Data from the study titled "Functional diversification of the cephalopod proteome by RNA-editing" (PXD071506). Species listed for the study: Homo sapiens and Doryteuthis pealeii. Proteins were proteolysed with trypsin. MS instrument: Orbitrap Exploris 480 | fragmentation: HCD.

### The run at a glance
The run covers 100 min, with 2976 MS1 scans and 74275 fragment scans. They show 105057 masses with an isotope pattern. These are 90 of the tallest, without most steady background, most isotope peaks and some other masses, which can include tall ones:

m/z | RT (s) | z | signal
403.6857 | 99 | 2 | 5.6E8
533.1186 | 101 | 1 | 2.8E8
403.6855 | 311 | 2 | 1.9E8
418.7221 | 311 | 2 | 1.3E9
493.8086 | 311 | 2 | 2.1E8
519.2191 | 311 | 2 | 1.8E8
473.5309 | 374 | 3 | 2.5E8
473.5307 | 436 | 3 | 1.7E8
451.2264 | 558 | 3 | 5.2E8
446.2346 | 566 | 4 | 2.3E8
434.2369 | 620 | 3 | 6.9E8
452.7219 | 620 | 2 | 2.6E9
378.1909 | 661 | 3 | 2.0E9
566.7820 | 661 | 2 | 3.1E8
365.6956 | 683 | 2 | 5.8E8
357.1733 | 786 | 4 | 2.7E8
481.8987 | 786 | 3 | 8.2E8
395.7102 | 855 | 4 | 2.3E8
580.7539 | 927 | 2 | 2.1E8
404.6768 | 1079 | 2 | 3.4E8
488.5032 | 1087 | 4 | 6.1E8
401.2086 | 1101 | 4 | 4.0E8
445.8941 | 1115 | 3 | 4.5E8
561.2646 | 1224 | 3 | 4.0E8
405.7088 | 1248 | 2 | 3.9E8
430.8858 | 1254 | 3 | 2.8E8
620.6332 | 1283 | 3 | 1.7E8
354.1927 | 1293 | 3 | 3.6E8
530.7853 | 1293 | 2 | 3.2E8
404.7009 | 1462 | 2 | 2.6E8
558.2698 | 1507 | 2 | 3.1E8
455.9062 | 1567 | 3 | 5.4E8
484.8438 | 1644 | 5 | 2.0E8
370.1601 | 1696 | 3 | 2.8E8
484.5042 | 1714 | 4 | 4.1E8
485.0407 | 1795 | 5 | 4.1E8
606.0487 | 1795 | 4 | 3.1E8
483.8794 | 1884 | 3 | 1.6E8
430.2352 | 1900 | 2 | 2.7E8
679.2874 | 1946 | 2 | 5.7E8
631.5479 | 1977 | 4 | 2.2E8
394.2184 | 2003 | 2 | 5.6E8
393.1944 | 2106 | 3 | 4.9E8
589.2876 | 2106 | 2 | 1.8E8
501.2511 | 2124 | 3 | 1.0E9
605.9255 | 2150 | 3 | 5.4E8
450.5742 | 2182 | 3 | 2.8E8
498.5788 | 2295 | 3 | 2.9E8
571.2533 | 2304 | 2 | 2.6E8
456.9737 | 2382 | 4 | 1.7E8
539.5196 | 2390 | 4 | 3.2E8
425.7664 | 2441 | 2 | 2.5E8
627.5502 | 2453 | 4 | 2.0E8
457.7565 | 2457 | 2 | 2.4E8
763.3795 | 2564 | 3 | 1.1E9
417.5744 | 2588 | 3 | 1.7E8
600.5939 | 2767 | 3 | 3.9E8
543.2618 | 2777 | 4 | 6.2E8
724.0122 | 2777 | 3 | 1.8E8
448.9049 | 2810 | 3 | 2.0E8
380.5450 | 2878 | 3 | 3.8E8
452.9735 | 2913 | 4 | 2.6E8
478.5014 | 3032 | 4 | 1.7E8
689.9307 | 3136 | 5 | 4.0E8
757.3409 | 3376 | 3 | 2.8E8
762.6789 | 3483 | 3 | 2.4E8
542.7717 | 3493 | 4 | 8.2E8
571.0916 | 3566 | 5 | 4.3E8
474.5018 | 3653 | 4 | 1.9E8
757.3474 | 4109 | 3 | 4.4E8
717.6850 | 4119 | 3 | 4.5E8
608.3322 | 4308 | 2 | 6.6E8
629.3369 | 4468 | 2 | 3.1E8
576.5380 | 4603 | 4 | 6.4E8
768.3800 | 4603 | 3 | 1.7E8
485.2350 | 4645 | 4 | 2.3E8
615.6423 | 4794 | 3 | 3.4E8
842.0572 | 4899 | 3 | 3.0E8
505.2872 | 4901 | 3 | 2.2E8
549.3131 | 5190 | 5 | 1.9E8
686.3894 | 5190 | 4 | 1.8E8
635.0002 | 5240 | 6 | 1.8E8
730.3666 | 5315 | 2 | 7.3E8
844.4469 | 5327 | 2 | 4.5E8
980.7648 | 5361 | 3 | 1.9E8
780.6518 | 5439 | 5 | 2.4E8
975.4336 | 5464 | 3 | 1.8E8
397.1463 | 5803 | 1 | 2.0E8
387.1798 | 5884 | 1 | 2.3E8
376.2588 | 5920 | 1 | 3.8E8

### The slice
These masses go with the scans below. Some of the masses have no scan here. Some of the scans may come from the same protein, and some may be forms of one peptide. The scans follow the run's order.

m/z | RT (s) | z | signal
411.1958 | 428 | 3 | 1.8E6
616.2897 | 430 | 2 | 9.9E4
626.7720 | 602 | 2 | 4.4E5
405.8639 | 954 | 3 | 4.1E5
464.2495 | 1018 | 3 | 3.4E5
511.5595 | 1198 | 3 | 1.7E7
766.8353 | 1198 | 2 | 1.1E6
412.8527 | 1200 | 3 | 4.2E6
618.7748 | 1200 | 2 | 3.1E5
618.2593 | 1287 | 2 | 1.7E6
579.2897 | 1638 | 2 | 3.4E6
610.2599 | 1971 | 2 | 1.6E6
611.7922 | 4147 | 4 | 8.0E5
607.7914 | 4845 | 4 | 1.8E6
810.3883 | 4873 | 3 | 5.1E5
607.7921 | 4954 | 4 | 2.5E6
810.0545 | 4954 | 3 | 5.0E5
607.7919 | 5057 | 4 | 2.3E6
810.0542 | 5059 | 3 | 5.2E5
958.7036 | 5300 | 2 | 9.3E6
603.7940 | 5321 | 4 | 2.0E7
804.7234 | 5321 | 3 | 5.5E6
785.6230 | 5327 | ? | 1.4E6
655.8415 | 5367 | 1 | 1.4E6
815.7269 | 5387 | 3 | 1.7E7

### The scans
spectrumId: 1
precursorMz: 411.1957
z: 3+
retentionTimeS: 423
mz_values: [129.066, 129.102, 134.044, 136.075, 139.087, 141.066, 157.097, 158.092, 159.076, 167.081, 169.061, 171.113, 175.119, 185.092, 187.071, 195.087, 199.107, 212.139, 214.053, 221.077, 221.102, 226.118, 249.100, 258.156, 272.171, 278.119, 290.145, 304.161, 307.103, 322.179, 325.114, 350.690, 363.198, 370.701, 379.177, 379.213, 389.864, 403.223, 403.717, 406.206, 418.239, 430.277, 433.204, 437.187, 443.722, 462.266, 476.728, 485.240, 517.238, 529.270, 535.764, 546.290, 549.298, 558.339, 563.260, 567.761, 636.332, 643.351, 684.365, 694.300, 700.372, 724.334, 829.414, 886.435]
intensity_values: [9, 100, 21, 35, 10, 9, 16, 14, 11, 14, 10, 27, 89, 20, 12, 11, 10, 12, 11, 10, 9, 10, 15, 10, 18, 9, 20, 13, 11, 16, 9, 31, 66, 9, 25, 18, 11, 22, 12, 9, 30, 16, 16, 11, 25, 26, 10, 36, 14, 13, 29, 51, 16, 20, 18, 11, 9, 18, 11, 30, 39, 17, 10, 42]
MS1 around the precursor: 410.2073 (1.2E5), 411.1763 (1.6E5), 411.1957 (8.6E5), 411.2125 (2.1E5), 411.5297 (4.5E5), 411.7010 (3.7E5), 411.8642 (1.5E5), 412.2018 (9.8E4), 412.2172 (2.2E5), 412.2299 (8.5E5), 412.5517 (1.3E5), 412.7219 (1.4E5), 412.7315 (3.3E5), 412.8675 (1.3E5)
Peak identities: 175.119 y1, 290.145 y2, 418.239 y3, 643.351 y5, 322.179 y5^2+, 700.372 y6, 350.690 y6^2+, 829.414 y7, 886.435 y8, 443.722 y8^2+, 517.238 y9^2+, 567.761 y10^2+, 199.107 b2, 158.092 y1-NH3, 529.270 y4-NH3, 406.206 y7-H2O^2+, 485.240 y9-CH4SO^2+, 535.764 y10-CH4SO^2+, 171.113 a2, 389.864 p-CH4SO^3+
Likeliest peptide: PTM(+15.99)GEGPQKDR, confident

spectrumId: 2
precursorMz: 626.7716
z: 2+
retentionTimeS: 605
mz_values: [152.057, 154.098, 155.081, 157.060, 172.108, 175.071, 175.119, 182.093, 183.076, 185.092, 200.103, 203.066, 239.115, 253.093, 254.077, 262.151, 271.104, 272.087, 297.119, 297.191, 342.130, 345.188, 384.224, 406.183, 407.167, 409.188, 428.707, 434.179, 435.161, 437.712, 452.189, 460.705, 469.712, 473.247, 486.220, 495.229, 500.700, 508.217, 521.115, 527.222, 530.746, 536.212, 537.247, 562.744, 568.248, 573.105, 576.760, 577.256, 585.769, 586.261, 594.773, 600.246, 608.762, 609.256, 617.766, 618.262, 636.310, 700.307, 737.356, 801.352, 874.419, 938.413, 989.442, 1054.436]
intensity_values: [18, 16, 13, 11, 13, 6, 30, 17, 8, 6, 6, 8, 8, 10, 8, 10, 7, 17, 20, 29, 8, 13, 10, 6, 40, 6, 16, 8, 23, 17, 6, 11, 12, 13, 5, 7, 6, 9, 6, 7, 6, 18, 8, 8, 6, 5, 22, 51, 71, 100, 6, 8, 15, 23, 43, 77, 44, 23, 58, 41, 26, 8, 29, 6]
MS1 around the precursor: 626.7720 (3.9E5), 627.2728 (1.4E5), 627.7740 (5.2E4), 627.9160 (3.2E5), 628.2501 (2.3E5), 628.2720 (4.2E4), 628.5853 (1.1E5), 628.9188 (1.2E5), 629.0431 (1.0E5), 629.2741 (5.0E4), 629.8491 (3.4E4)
Peak identities: 175.119 y1, 262.151 y2, 409.188 y3, 537.247 y4, 700.307 y5, 801.352 y6, 938.413 y7, 469.712 y7^2+, 527.222 y8^2+, 562.744 y9^2+, 200.103 b2, 452.189 b4, 345.188 y3-CH4SO, 473.247 y4-CH4SO, 636.310 y5-CH4SO, 737.356 y6-CH4SO, 874.419 y7-CH4SO, 437.712 y7-CH4SO^2+, 460.705 y7-H2O^2+, 989.442 y8-CH4SO, 495.229 y8-CH4SO^2+, 530.746 y9-CH4SO^2+, 182.093 b2-H2O, 183.076 b2-NH3, 297.119 b3-H2O, 434.179 b4-H2O, 435.161 b4-NH3, 536.212 b5-NH3, 172.108 a2, 594.773 p-CH4SO^2+, 617.766 p-H2O^2+, 618.262 p-NH3^2+
Likeliest peptide: QADHTYQM(+15.99)SR, confident

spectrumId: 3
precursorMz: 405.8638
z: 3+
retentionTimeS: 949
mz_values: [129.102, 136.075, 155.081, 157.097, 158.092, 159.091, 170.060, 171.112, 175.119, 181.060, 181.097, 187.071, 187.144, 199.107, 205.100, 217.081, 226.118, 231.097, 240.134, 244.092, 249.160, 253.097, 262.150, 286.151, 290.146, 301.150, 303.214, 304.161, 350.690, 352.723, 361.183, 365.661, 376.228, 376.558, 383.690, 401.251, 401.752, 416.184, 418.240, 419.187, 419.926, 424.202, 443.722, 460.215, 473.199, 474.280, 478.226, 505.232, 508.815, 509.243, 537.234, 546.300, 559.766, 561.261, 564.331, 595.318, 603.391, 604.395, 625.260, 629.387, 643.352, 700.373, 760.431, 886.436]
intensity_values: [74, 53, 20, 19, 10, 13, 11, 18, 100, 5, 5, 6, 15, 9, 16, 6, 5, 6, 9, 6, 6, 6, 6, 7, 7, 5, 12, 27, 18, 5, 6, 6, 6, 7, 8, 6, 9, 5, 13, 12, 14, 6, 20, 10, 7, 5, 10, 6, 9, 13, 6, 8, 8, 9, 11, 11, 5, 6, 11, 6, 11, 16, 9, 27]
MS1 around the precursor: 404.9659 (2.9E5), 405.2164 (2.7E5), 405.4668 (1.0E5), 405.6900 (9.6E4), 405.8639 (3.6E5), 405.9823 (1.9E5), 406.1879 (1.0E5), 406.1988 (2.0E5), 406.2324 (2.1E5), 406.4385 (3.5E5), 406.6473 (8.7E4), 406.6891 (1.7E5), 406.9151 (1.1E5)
Against scan 1, this peptide measures about 16.00 Da lighter. The peaks in common include that scan's y1, y2, y3, y5, y6, y6^2+, y8 and y8^2+. Shifted by that mass, divided by the ion's charge: scan 1's y9^2+ to 509.243, y10^2+ to 559.766.
Peak identities: 175.119 y1, 290.146 y2, 418.240 y3, 546.300 y4, 643.352 y5, 700.373 y6, 350.690 y6^2+, 886.436 y8, 443.722 y8^2+, 509.243 y9^2+, 559.766 y10^2+, 199.107 b2, 158.092 y1-NH3, 181.097 b2-H2O, 171.112 a2, 244.092 GEG internal
Likeliest peptide: PTMGEGPQKDR, confident

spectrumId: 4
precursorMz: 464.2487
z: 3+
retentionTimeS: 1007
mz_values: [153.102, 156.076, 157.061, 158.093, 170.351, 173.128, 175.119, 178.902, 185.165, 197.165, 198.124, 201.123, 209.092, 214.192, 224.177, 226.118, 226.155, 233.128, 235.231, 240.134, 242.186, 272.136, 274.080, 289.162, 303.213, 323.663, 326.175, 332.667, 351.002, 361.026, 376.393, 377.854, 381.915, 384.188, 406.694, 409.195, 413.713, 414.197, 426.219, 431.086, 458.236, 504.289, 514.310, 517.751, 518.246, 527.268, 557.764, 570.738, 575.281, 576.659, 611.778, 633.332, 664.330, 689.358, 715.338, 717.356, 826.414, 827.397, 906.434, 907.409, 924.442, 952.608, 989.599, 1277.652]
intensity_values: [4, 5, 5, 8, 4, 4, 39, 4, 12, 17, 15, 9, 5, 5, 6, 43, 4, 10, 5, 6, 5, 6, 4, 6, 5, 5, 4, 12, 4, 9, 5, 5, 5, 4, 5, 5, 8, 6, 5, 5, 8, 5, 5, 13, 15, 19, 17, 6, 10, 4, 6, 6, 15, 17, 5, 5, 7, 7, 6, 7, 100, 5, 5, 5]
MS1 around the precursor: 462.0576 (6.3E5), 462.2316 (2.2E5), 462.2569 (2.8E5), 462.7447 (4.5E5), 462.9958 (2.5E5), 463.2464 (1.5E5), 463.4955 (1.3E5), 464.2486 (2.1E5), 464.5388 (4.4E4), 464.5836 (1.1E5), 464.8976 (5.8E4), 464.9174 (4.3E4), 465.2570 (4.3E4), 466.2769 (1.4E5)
Peak identities: 175.119 y1, 289.162 y2, 426.219 y3, 527.268 y4, 664.330 y5, 332.667 y5^2+, 827.397 y6, 414.197 y6^2+, 924.442 y7, 575.281 y9^2+, 242.186 b2, 158.093 y1-NH3, 272.136 y2-NH3, 409.195 y3-NH3, 323.663 y5-H2O^2+, 906.434 y7-H2O, 907.409 y7-NH3, 517.751 y8-H2O^2+, 518.246 y8-NH3^2+, 224.177 b2-H2O, 214.192 a2, 198.124 PQ-CO internal, 226.118 PQ internal
Likeliest peptide: KIPQPYHTHNR, confident

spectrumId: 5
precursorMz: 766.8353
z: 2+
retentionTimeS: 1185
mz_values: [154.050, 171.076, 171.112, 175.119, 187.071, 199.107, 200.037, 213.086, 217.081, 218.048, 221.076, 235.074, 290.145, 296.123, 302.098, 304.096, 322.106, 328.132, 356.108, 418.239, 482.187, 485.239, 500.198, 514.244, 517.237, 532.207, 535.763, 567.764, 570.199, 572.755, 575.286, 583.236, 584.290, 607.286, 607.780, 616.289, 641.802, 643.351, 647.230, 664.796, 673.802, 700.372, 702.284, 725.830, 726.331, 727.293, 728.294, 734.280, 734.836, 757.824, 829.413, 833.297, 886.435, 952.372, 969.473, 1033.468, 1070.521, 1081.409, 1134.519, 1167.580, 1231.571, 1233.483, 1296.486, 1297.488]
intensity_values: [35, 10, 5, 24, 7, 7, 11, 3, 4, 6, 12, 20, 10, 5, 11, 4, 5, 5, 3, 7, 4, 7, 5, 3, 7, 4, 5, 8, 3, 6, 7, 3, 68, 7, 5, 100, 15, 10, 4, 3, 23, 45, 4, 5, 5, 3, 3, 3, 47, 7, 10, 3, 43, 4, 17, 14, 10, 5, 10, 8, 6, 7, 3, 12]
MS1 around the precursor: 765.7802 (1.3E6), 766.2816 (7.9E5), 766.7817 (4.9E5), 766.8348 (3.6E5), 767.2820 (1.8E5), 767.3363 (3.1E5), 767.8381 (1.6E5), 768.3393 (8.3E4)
Against scan 1, this peptide measures about 301.09 Da heavier. The peaks in common include scan 1's y2, y3, y5, y6, y7, y8, y9^2+ and y10^2+. Shifted by that mass: scan 1's b2 to 500.198 (b5 here).
Peak identities: 175.119 y1, 290.145 y2, 418.239 y3, 643.351 y5, 700.372 y6, 829.413 y7, 886.435 y8, 1033.468 y9, 517.237 y9^2+, 1134.519 y10, 567.764 y10^2+, 1231.571 y11, 616.289 y11^2+, 673.802 y12^2+, 187.071 b2, 302.098 b3, 500.198 b5, 647.230 b6, 833.297 b8, 969.473 y9-CH4SO, 485.239 y9-CH4SO^2+, 1070.521 y10-CH4SO, 535.763 y10-CH4SO^2+, 1167.580 y11-CH4SO, 584.290 y11-CH4SO^2+, 607.286 y11-H2O^2+, 607.780 y11-NH3^2+, 641.802 y12-CH4SO^2+, 664.796 y12-H2O^2+, 482.187 b5-H2O, 583.236 b6-CH4SO, 734.836 p-CH4SO^2+, 757.824 p-H2O^2+, 171.112 PT-CO internal, 199.107 PT internal, 213.086 DP internal, 532.207 PTM(+15.99)GE internal
Likeliest peptide: ADDPTM(+15.99)GEGPQKDR, confident

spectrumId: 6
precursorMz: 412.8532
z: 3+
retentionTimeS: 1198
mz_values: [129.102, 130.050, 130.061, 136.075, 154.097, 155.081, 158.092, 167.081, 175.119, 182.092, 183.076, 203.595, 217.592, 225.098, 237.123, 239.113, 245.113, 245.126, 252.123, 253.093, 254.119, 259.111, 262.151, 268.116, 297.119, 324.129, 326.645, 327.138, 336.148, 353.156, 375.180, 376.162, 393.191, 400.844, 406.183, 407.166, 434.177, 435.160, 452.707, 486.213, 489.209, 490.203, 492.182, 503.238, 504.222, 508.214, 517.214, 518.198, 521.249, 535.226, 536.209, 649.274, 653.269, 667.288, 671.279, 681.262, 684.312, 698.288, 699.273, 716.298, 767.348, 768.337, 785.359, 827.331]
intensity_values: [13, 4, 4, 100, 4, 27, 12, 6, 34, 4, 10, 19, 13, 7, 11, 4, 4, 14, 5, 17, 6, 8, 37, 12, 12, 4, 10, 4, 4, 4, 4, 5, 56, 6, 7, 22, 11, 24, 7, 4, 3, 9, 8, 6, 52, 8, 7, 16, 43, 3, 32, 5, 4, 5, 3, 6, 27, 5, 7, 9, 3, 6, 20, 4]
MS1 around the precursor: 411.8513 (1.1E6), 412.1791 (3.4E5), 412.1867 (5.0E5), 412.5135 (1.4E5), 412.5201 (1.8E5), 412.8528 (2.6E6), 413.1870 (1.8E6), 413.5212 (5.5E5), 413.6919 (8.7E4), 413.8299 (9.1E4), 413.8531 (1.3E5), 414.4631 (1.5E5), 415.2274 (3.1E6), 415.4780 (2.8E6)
Compared with scan 2, the neutral mass is about 15.99 Da lighter. The peaks in common include scan 2's y1 and y2. Shifted by that mass: that scan's y3 to 393.191, y4 to 521.249, y5 to 684.312, y6 to 785.359.
Peak identities: 175.119 y1, 262.151 y2, 393.191 y3, 521.249 y4, 684.312 y5, 785.359 y6, 716.298 b6, 158.092 y1-NH3, 245.126 y2-NH3, 375.180 y3-H2O, 376.162 y3-NH3, 503.238 y4-H2O, 504.222 y4-NH3, 252.123 y4-H2O^2+, 667.288 y5-NH3, 767.348 y6-H2O, 768.337 y6-NH3, 452.707 y7-H2O^2+, 182.092 b2-H2O, 183.076 b2-NH3, 297.119 b3-H2O, 434.177 b4-H2O, 435.160 b4-NH3, 217.592 b4-H2O^2+, 535.226 b5-H2O, 536.209 b5-NH3, 268.116 b5-H2O^2+, 698.288 b6-H2O, 699.273 b6-NH3, 827.331 b7-NH3, 225.098 DH-CO internal, 239.113 HT internal, 253.093 DH internal, 324.129 ADH internal, 136.075 immonium Y
Likeliest peptide: QADHTYQMSR, confident

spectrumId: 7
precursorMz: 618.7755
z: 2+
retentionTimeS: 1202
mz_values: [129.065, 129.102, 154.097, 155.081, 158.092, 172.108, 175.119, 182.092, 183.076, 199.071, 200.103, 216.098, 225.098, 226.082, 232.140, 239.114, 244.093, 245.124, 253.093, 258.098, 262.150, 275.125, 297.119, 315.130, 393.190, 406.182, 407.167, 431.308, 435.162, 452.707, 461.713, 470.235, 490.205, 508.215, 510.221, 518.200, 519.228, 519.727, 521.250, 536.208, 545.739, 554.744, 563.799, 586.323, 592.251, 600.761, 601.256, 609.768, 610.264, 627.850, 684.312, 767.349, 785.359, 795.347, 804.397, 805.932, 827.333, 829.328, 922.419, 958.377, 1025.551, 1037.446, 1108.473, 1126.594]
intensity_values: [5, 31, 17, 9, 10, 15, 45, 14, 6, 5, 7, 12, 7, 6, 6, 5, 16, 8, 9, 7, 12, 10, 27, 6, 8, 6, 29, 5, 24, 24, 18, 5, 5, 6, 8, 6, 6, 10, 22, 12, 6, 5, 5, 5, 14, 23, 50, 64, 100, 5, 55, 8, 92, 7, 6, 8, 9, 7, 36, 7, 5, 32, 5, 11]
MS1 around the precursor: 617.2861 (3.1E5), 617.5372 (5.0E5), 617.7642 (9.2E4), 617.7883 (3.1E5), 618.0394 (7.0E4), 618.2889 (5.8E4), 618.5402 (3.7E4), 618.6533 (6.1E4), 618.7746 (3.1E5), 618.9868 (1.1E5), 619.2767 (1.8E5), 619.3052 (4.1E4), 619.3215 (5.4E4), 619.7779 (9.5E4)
Same neutral mass as scan 6, at another charge and at about the same time. Shared peaks include scan 6's y1, y2, y3, y4, y5 and y6.
Peak identities: 175.119 y1, 262.150 y2, 393.190 y3, 521.250 y4, 684.312 y5, 785.359 y6, 922.419 y7, 461.713 y7^2+, 1037.446 y8, 519.228 y8^2+, 1108.473 y9, 554.744 y9^2+, 200.103 b2, 315.130 b3, 158.092 y1-NH3, 245.124 y2-NH3, 767.349 y6-H2O, 452.707 y7-H2O^2+, 510.221 y8-H2O^2+, 545.739 y9-H2O^2+, 182.092 b2-H2O, 183.076 b2-NH3, 297.119 b3-H2O, 435.162 b4-NH3, 536.208 b5-NH3, 827.333 b7-NH3, 958.377 b8-NH3, 172.108 a2, 609.768 p-H2O^2+, 610.264 p-NH3^2+, 225.098 DH-CO internal, 239.114 HT internal, 253.093 DH internal
Likeliest peptide: QADHTYQMSR, confident

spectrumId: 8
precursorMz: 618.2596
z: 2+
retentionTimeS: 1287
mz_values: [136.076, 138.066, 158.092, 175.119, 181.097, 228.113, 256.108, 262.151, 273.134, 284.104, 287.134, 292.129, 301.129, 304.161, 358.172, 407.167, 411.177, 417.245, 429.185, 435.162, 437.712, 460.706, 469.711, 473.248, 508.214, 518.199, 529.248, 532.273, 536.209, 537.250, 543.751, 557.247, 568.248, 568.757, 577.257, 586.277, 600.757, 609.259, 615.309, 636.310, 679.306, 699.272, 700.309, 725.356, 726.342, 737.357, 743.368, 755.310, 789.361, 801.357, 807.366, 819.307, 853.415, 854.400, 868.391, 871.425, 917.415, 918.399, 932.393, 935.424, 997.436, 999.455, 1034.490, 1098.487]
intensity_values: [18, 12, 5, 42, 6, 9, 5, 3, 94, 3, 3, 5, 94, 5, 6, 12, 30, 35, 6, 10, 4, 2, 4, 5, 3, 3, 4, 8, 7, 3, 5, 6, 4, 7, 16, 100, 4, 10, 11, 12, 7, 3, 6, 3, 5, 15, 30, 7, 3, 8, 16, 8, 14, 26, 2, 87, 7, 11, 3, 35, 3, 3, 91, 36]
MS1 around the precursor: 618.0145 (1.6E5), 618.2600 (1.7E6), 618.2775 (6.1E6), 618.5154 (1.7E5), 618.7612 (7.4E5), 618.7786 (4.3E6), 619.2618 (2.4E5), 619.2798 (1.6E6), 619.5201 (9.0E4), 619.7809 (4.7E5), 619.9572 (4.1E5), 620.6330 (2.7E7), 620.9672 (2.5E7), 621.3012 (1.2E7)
Relative to scan 2, this peptide measures about 17.02 Da lighter. Recurring here: that scan's y1, y2, y4, y5, y6 and y7^2+. Moved by the same mass: scan 2's b4 to 435.162.
Peak identities: 175.119 y1, 262.151 y2, 537.250 y4, 700.309 y5, 801.357 y6, 469.711 y7^2+, 435.162 b4, 536.209 b5, 699.272 b6, 158.092 y1-NH3, 473.248 y4-CH4SO, 636.310 y5-CH4SO, 737.357 y6-CH4SO, 437.712 y7-CH4SO^2+, 460.706 y7-H2O^2+, 518.199 b5-H2O, 407.167 a4, 508.214 a5, 609.259 p-H2O^2+, 136.076 immonium Y
Likeliest peptide: (-17.03)-QADHTYQM(+15.99)SR, probable

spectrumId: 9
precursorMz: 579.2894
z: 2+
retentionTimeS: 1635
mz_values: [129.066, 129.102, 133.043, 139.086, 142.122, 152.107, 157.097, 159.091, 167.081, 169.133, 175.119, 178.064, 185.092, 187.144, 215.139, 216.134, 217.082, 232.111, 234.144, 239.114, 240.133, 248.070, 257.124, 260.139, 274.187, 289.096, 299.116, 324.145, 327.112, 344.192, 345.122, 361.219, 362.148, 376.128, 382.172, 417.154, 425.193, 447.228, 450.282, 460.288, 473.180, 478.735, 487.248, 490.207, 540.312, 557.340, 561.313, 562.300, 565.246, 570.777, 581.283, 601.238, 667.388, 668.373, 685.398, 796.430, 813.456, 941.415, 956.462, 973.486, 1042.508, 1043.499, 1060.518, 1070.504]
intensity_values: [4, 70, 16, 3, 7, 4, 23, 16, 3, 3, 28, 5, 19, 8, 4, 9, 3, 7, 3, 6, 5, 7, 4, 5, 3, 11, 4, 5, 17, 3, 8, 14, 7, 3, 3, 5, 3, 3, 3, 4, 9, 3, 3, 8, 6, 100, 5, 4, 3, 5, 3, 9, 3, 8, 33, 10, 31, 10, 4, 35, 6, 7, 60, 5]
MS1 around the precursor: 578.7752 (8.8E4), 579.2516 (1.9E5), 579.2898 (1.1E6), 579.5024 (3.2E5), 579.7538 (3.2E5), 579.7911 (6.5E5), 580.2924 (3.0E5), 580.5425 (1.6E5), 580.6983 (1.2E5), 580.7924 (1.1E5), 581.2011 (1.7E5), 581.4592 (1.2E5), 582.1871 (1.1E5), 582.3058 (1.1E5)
Peak identities: 175.119 y1, 274.187 y2, 361.219 y3, 460.288 y4, 557.340 y5, 685.398 y6, 813.456 y7, 973.486 y8, 487.248 y8^2+, 1060.518 y9, 185.092 b2, 345.122 b3, 473.180 b4, 601.238 b5, 344.192 y3-NH3, 540.312 y5-NH3, 667.388 y6-H2O, 668.373 y6-NH3, 796.430 y7-NH3, 956.462 y8-NH3, 478.735 y8-NH3^2+, 1042.508 y9-H2O, 1043.499 y9-NH3, 167.081 b2-H2O, 327.112 b3-H2O, 157.097 a2, 570.777 p-NH3^2+, 248.070 SC(+57.02) internal, 257.124 QQ internal, 289.096 C(+57.02)Q internal, 376.128 SC(+57.02)Q internal, 417.154 C(+57.02)QQ internal, 133.043 immonium C(cam)
Likeliest peptide: PSC(+57.02)QQPVSVR, confident

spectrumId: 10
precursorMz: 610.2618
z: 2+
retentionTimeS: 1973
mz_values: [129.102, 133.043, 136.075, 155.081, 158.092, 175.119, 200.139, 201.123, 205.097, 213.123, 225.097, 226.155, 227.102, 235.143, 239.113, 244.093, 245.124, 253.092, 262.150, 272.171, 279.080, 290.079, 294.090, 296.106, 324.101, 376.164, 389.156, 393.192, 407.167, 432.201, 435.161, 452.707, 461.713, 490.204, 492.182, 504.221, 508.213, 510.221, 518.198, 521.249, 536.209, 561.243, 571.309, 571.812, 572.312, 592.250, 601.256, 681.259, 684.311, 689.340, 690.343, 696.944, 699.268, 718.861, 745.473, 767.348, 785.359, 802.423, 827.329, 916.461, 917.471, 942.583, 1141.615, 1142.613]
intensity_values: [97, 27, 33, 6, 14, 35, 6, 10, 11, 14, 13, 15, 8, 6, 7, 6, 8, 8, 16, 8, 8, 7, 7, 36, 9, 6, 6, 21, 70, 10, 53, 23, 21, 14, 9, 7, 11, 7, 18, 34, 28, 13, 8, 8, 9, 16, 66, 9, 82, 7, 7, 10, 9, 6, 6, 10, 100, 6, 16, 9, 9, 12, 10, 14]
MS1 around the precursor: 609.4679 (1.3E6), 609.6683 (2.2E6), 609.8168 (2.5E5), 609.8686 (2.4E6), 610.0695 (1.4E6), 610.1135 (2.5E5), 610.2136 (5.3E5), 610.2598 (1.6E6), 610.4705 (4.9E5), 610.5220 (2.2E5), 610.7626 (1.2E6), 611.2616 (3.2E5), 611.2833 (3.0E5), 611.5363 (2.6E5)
Against scan 8, this peptide measures about 16.00 Da lighter. The peaks in common include that scan's b4, b5, b6, y1 and y2. Shifted by that mass, divided by the ion's charge: scan 8's y4 to 521.249, y5 to 684.311, y6 to 785.359, y7^2+ to 461.713.
Peak identities: 175.119 y1, 262.150 y2, 393.192 y3, 521.249 y4, 684.311 y5, 785.359 y6, 461.713 y7^2+, 435.161 b4, 536.209 b5, 699.268 b6, 827.329 b7, 158.092 y1-NH3, 245.124 y2-NH3, 376.164 y3-NH3, 504.221 y4-NH3, 767.348 y6-H2O, 452.707 y7-H2O^2+, 510.221 y8-H2O^2+, 518.198 b5-H2O, 681.259 b6-H2O, 155.081 a2, 407.167 a4, 508.213 a5, 601.256 p-H2O^2+, 225.097 DH-CO internal, 239.113 HT internal, 253.092 DH internal, 136.075 immonium Y
Likeliest peptide: (-17.03)-QADHTYQMSR, confident

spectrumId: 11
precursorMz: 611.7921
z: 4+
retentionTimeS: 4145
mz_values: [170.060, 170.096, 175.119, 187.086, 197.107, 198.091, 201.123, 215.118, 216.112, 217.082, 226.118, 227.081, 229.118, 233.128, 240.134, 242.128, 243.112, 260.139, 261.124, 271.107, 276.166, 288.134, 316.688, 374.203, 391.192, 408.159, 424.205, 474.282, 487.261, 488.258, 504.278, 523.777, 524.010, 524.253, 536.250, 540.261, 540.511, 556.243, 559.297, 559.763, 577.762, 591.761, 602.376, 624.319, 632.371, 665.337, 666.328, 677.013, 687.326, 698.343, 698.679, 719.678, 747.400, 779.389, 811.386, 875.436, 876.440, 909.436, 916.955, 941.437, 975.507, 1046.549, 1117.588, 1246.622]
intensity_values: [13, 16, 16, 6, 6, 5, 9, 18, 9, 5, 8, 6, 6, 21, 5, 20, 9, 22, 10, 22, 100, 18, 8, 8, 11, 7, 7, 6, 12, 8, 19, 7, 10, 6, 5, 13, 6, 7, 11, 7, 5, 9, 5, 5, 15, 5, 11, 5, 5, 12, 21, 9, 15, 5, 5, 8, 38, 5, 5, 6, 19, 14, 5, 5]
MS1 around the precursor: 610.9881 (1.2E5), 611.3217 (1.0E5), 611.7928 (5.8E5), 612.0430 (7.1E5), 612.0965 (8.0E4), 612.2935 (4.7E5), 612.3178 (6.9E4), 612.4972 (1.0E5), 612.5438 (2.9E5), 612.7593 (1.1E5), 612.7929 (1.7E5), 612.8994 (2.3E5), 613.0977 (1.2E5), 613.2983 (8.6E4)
Peak identities: 175.119 y1, 276.166 y2, 391.192 y3, 504.278 y4, 632.371 y5, 316.688 y5^2+, 747.400 y6, 374.203 y6^2+, 876.440 y7, 975.507 y8, 488.258 y8^2+, 1046.549 y9, 523.777 y9^2+, 1117.588 y10, 559.297 y10^2+, 1246.622 y11, 811.386 y14^2+, 875.436 y15^2+, 687.326 y17^3+, 719.678 y18^3+, 288.134 b2, 779.389 y14-CH4SO^2+, 260.139 a2, 201.123 DI-CO internal, 217.082 DT internal, 229.118 DI internal, 233.128 PY-CO internal, 261.124 PY internal, 408.159 PYM(+15.99) internal, 536.250 PYM(+15.99)K internal
Likeliest peptide: WTPYM(+15.99)KDIM(+15.99)EAAVEDKLDTR, confident

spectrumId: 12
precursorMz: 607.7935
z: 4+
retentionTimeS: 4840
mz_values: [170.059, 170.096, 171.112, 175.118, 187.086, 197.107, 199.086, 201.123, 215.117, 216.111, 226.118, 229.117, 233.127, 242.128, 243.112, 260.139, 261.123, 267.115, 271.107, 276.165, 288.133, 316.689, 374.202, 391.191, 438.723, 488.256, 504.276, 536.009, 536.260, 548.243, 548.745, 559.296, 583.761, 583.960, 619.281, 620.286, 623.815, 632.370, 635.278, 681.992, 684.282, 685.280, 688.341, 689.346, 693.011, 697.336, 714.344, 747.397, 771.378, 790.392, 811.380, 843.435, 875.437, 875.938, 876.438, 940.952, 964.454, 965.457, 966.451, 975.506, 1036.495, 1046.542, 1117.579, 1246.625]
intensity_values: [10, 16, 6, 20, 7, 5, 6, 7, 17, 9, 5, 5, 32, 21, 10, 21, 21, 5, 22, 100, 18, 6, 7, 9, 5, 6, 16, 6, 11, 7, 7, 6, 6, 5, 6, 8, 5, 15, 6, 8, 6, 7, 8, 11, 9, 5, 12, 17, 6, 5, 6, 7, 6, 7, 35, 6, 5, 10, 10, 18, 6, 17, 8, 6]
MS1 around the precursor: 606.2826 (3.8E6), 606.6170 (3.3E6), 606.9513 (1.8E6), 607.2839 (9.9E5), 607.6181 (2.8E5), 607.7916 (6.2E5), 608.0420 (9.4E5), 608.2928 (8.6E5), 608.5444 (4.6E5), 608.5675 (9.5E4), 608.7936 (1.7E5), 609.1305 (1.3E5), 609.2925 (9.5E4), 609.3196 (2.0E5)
Compared with scan 11, the neutral mass is about 15.99 Da lighter. The peaks in common include that scan's y8, y8^2+, y9, y10, y10^2+, y11, y14^2+ and y15^2+. Moved by the same mass, divided by the ion's charge: that scan's y17^3+ to 681.992, y18^3+ to 714.344.
Peak identities: 175.118 y1, 276.165 y2, 391.191 y3, 504.276 y4, 632.370 y5, 316.689 y5^2+, 747.397 y6, 374.202 y6^2+, 876.438 y7, 438.723 y7^2+, 975.506 y8, 488.256 y8^2+, 1046.542 y9, 1117.579 y10, 559.296 y10^2+, 1246.625 y11, 623.815 y11^2+, 697.336 y12^2+, 811.380 y14^2+, 875.437 y15^2+, 583.960 y15^3+, 940.952 y16^2+, 681.992 y17^3+, 714.344 y18^3+, 536.009 y18^4+, 288.133 b2, 548.243 b4, 843.435 y15-CH4SO^2+, 260.139 a2, 171.112 AV internal, 201.123 DI-CO internal, 229.117 DI internal, 233.127 PY-CO internal, 261.123 PY internal, 536.260 y18^4+ isotope, 875.938 y15^2+ isotope
Likeliest peptide: WTPYMKDIM(+15.99)EAAVEDKLDTR, confident

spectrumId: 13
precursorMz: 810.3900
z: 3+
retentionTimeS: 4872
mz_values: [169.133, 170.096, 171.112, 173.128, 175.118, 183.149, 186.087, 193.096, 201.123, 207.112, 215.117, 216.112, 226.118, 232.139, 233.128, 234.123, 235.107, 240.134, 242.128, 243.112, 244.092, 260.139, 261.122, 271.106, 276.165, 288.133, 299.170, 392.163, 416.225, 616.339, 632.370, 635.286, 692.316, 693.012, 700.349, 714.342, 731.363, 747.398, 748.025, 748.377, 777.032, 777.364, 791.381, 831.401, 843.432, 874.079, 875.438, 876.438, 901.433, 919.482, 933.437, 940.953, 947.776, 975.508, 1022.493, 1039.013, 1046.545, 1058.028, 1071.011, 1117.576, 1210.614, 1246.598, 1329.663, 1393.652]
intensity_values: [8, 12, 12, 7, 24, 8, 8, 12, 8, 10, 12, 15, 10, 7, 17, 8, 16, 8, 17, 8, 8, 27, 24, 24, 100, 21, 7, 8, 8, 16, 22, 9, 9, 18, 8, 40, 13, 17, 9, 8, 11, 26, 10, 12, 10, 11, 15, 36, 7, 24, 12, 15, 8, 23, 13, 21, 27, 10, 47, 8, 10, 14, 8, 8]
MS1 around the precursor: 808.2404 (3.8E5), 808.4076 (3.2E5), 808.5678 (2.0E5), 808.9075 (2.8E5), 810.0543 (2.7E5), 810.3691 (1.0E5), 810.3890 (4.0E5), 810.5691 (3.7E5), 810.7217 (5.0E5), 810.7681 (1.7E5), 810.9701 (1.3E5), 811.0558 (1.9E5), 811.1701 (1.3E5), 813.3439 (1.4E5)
Peak identities: 175.118 y1, 276.165 y2, 632.370 y5, 747.398 y6, 876.438 y7, 975.508 y8, 1046.545 y9, 1117.576 y10, 1393.652 y12, 875.438 y15^2+, 940.953 y16^2+, 1022.493 y17^2+, 1071.011 y18^2+, 714.342 y18^3+, 748.025 y19^3+, 288.133 b2, 1329.663 y12-CH4SO, 843.432 y15-CH4SO^2+, 1039.013 y18-CH4SO^2+, 260.139 a2, 392.163 PYM internal, 635.286 PYMKD internal
Likeliest peptide: WTPYMKDIM(+15.99)EAAVEDKLDTR via the M+1 peak, confident

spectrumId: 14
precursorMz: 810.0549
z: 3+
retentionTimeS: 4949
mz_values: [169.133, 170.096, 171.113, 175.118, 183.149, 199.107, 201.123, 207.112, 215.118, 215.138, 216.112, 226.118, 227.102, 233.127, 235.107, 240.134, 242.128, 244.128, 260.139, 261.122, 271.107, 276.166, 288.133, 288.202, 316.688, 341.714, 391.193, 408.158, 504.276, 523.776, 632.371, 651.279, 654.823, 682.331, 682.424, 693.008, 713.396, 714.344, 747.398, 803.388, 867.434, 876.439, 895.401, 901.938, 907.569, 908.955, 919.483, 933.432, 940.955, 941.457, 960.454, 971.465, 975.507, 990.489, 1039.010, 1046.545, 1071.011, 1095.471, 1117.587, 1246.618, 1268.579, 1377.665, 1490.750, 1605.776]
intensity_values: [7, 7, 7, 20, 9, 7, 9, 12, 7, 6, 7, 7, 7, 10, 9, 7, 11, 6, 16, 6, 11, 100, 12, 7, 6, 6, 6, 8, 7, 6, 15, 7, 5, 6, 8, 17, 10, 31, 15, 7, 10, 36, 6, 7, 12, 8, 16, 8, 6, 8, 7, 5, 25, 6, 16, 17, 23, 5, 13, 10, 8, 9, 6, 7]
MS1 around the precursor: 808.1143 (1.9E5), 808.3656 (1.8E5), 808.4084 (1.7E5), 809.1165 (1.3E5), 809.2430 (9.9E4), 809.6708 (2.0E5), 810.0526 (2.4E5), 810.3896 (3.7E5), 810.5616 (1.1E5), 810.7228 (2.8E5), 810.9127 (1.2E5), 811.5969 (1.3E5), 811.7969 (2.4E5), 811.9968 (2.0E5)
The same neutral mass as scan 12, in a different charge state, but 2 min later. A modification may sit on another residue here, which would move the fragments between the two sites. Shared peaks include that scan's y6, y7, y8, y9, y10, y11, y16^2+ and y18^3+.
Peak identities: 175.118 y1, 276.166 y2, 391.193 y3, 504.276 y4, 632.371 y5, 316.688 y5^2+, 747.398 y6, 876.439 y7, 975.507 y8, 1046.545 y9, 523.776 y9^2+, 1117.587 y10, 1246.618 y11, 1377.665 y12, 1490.750 y13, 1605.776 y14, 803.388 y14^2+, 867.434 y15^2+, 940.955 y16^2+, 1071.011 y18^2+, 714.344 y18^3+, 288.133 b2, 244.128 y4-NH3^2+, 908.955 y16-CH4SO^2+, 1039.010 y18-CH4SO^2+, 260.139 a2, 171.113 AV internal, 199.107 TP internal, 233.127 PY-CO internal, 261.122 PY internal, 408.158 PYM(+15.99) internal, 651.279 PYM(+15.99)KD internal, 941.457 y16^2+ isotope
Likeliest peptide: WTPYM(+15.99)KDIMEAAVEDKLDTR, confident

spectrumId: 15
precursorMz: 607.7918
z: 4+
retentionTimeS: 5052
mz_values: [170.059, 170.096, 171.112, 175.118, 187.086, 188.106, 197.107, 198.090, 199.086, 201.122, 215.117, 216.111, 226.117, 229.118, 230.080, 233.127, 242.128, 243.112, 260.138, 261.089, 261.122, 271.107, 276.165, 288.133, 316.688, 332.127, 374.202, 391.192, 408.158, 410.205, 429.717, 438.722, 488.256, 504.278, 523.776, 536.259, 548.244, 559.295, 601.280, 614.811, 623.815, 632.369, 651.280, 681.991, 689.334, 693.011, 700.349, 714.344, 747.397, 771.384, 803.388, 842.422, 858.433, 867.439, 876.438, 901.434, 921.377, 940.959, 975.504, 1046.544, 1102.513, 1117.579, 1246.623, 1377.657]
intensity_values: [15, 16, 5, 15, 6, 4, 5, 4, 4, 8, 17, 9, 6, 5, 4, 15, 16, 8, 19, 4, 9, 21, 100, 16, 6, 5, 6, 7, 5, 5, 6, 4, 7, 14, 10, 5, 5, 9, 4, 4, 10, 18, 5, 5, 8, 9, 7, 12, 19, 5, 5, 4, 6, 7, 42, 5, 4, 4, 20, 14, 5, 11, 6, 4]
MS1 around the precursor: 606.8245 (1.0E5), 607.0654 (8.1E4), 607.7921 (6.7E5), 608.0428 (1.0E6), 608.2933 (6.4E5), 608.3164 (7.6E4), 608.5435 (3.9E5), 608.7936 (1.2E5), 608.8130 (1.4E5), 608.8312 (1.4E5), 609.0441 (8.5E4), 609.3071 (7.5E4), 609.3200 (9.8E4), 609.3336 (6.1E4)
Same neutral mass as scan 14, in a different charge state, but 2 min later. Recurring here: scan 14's y9^2+, y10, y11, y12, y14^2+, y15^2+, y16^2+ and y18^3+.
Peak identities: 175.118 y1, 276.165 y2, 391.192 y3, 504.278 y4, 632.369 y5, 316.688 y5^2+, 747.397 y6, 374.202 y6^2+, 876.438 y7, 438.722 y7^2+, 975.504 y8, 488.256 y8^2+, 1046.544 y9, 523.776 y9^2+, 1117.579 y10, 559.295 y10^2+, 1246.623 y11, 623.815 y11^2+, 1377.657 y12, 689.334 y12^2+, 803.388 y14^2+, 867.439 y15^2+, 940.959 y16^2+, 681.991 y17^3+, 714.344 y18^3+, 288.133 b2, 548.244 b4, 858.433 y7-H2O, 429.717 y7-H2O^2+, 614.811 y11-H2O^2+, 921.377 b7-NH3, 260.138 a2, 171.112 AV internal, 201.122 DI-CO internal, 229.118 DI internal, 233.127 PY-CO internal, 261.089 ME internal, 261.122 PY internal, 332.127 MEA internal, 408.158 PYM(+15.99) internal, 651.280 PYM(+15.99)KD internal
Likeliest peptide: WTPYM(+15.99)KDIMEAAVEDKLDTR, confident

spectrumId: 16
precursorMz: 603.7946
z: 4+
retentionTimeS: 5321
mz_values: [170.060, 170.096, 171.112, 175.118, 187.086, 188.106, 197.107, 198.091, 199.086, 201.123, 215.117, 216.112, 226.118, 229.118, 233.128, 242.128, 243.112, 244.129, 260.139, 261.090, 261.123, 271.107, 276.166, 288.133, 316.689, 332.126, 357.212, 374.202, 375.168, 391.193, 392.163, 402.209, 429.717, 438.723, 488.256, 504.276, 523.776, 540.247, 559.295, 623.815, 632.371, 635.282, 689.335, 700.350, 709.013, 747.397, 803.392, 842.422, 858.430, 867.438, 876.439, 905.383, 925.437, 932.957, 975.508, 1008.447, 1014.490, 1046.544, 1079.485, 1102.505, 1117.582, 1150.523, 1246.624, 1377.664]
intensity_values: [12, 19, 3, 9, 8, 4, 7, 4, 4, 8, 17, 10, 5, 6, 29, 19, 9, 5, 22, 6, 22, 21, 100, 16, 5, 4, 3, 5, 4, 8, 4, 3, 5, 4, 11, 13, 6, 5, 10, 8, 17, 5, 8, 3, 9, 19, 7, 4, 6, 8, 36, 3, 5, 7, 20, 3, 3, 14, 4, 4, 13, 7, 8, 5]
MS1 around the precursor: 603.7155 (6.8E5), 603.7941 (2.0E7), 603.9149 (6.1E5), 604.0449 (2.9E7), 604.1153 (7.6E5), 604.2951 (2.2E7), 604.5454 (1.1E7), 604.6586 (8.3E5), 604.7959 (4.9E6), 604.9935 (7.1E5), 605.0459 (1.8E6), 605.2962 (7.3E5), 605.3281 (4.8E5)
Compared with scan 15, the neutral mass is about 15.99 Da lighter. Recurring here: scan 15's y10, y10^2+, y11, y11^2+, y12, y12^2+, y14^2+ and y15^2+. Moved by the same mass, divided by the ion's charge: scan 15's y16^2+ to 932.957, y18^3+ to 709.013.
Peak identities: 175.118 y1, 276.166 y2, 391.193 y3, 504.276 y4, 632.371 y5, 316.689 y5^2+, 747.397 y6, 374.202 y6^2+, 876.439 y7, 438.723 y7^2+, 975.508 y8, 488.256 y8^2+, 1046.544 y9, 523.776 y9^2+, 1117.582 y10, 559.295 y10^2+, 1246.624 y11, 623.815 y11^2+, 1377.664 y12, 689.335 y12^2+, 803.392 y14^2+, 867.438 y15^2+, 932.957 y16^2+, 1014.490 y17^2+, 709.013 y18^3+, 288.133 b2, 244.129 y4-NH3^2+, 858.430 y7-H2O, 429.717 y7-H2O^2+, 905.383 b7-NH3, 260.139 a2, 171.112 AV internal, 201.123 DI-CO internal, 229.118 DI internal, 233.128 PY-CO internal, 261.090 ME internal, 261.123 PY internal, 332.126 MEA internal, 357.212 KDI internal, 375.168 MKD internal, 392.163 PYM internal, 635.282 PYMKD internal
Likeliest peptide: WTPYMKDIMEAAVEDKLDTR, confident

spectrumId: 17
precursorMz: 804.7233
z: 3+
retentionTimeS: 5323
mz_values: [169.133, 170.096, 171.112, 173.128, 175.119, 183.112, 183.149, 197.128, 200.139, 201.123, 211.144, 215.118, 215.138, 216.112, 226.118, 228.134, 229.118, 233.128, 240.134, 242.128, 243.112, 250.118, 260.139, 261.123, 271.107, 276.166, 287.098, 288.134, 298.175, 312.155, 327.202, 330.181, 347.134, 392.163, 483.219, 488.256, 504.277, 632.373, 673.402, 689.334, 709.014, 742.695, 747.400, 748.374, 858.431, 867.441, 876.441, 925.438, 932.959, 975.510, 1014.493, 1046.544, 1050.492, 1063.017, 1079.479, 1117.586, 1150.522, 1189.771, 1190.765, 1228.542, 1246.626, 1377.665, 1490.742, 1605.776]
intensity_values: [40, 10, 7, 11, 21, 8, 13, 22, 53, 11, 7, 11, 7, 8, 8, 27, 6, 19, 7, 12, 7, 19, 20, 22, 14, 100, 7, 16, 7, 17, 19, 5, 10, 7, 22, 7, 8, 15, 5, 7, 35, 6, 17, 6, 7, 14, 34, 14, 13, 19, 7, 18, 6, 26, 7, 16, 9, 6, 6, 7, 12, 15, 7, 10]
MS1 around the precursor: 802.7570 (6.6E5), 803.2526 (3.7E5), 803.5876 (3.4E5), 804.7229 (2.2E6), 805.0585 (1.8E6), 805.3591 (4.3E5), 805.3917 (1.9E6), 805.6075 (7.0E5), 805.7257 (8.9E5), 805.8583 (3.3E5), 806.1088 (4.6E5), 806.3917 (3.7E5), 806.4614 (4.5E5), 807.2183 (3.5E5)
Same neutral mass as scan 16, in a different charge state and at about the same time. Shared peaks include that scan's y10, y11, y12, y12^2+, y15^2+, y16^2+, y17^2+ and y18^3+.
Peak identities: 175.119 y1, 276.166 y2, 504.277 y4, 632.373 y5, 747.400 y6, 876.441 y7, 975.510 y8, 488.256 y8^2+, 1046.544 y9, 1117.586 y10, 1246.626 y11, 1377.665 y12, 689.334 y12^2+, 1490.742 y13, 1605.776 y14, 867.441 y15^2+, 932.959 y16^2+, 1014.493 y17^2+, 1063.017 y18^2+, 709.014 y18^3+, 742.695 y19^3+, 288.134 b2, 858.431 y7-H2O, 260.139 a2, 171.112 AV internal, 201.123 DI-CO internal, 229.118 DI internal, 233.128 PY-CO internal, 261.123 PY internal, 392.163 PYM internal, 748.374 PYMKDI internal
Likeliest peptide: WTPYMKDIMEAAVEDKLDTR, confident

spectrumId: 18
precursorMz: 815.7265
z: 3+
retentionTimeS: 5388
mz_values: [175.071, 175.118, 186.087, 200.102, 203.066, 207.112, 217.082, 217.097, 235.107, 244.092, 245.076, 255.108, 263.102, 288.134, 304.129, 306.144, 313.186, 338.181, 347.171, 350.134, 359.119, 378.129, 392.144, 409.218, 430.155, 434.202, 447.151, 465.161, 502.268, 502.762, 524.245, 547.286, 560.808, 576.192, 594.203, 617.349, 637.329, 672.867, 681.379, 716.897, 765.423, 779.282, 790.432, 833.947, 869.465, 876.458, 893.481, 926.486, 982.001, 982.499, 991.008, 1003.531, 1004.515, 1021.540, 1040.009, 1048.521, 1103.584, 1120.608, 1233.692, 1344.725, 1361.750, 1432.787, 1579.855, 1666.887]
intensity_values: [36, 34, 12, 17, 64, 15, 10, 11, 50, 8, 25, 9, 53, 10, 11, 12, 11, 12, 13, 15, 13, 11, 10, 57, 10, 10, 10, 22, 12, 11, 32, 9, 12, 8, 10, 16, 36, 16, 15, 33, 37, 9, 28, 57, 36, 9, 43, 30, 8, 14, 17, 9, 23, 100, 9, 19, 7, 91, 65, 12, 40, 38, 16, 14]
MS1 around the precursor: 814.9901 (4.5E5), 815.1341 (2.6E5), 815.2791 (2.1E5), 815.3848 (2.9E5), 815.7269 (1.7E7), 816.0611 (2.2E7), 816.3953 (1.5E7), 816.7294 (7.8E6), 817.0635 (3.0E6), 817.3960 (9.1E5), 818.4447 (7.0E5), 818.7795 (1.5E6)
Peak identities: 175.118 y1, 338.181 y2, 409.218 y3, 524.245 y4, 637.329 y5, 765.423 y6, 893.481 y7, 1021.540 y8, 1120.608 y9, 560.808 y9^2+, 1233.692 y10, 617.349 y10^2+, 1361.750 y11, 681.379 y11^2+, 1432.787 y12, 716.897 y12^2+, 1579.855 y13, 790.432 y13^2+, 1666.887 y14, 833.947 y14^2+, 869.465 y15^2+, 926.486 y16^2+, 991.008 y17^2+, 1048.521 y18^2+, 203.066 b2, 350.134 b3, 465.161 b4, 594.203 b5, 779.282 b7, 876.458 y7-NH3, 1003.531 y8-H2O, 1004.515 y8-NH3, 502.268 y8-H2O^2+, 502.762 y8-NH3^2+, 1103.584 y9-NH3, 1344.725 y11-NH3, 672.867 y11-NH3^2+, 982.001 y17-H2O^2+, 982.499 y17-NH3^2+, 1040.009 y18-NH3^2+, 447.151 b4-H2O, 576.192 b5-H2O, 175.071 a2, 186.087 NA internal, 200.102 AQ internal, 207.112 SF-CO internal, 217.082 DE-CO internal, 217.097 SF-H2O internal, 235.107 SF internal, 244.092 EN internal, 245.076 DE internal, 263.102 DF internal, 288.134 ASF-H2O internal, 306.144 ASF internal, 313.186 AQL internal, 347.171 FAQ internal, 359.119 DEN internal, 378.129 DFD internal, 392.144 FDE internal, 430.155 DENA internal, 434.202 SFAQ internal
Likeliest peptide: SDFDENASFAQLVQQKLDAYR, confident

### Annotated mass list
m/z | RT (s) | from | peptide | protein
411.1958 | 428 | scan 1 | PTM(+15.99)GEGPQKDR | Sec1-like protein (O62547)
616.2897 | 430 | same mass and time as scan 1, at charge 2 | PTM(+15.99)GEGPQKDR | Sec1-like protein (O62547)
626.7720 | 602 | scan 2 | QADHTYQM(+15.99)SR | Sec1-like protein (O62547)
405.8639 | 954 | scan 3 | PTMGEGPQKDR | Sec1-like protein (O62547)
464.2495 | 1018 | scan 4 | KIPQPYHTHNR | Sec1-like protein (O62547)
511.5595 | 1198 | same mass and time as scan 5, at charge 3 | ADDPTM(+15.99)GEGPQKDR | Sec1-like protein (O62547)
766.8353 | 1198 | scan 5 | ADDPTM(+15.99)GEGPQKDR | Sec1-like protein (O62547)
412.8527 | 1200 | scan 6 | QADHTYQMSR | Sec1-like protein (O62547)
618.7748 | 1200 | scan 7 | QADHTYQMSR | Sec1-like protein (O62547)
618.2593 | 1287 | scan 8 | (-17.03)-QADHTYQM(+15.99)SR | Sec1-like protein (O62547)
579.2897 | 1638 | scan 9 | PSC(+57.02)QQPVSVR | Sec1-like protein (O62547)
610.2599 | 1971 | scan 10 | (-17.03)-QADHTYQMSR | Sec1-like protein (O62547)
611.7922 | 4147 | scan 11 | WTPYM(+15.99)KDIM(+15.99)EAAVEDKLDTR | Sec1-like protein (O62547)
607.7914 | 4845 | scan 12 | WTPYMKDIM(+15.99)EAAVEDKLDTR | Sec1-like protein (O62547)
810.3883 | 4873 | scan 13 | WTPYMKDIM(+15.99)EAAVEDKLDTR via the M+1 peak | Sec1-like protein (O62547)
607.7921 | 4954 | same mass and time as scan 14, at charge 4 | WTPYM(+15.99)KDIMEAAVEDKLDTR | Sec1-like protein (O62547)
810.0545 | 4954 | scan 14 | WTPYM(+15.99)KDIMEAAVEDKLDTR | Sec1-like protein (O62547)
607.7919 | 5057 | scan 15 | WTPYM(+15.99)KDIMEAAVEDKLDTR | Sec1-like protein (O62547)
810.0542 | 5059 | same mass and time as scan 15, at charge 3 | WTPYM(+15.99)KDIMEAAVEDKLDTR | Sec1-like protein (O62547)
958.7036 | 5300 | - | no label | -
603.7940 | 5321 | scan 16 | WTPYMKDIMEAAVEDKLDTR | Sec1-like protein (O62547)
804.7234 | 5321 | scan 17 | WTPYMKDIMEAAVEDKLDTR | Sec1-like protein (O62547)
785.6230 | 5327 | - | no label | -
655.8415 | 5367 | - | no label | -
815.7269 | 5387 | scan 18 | SDFDENASFAQLVQQKLDAYR | Sec1-like protein (O62547)

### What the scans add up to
- Scans 1, 2, 3, 4, 5, 6, 7, 8, 9, 10, 11, 12, 13, 14, 15, 16, 17 and 18: 7 peptides of Sec1-like protein (O62547, Doryteuthis pealeii). These scans cover residues 190-224, 456-466, 470-499 and 511-520 of its 591 residues.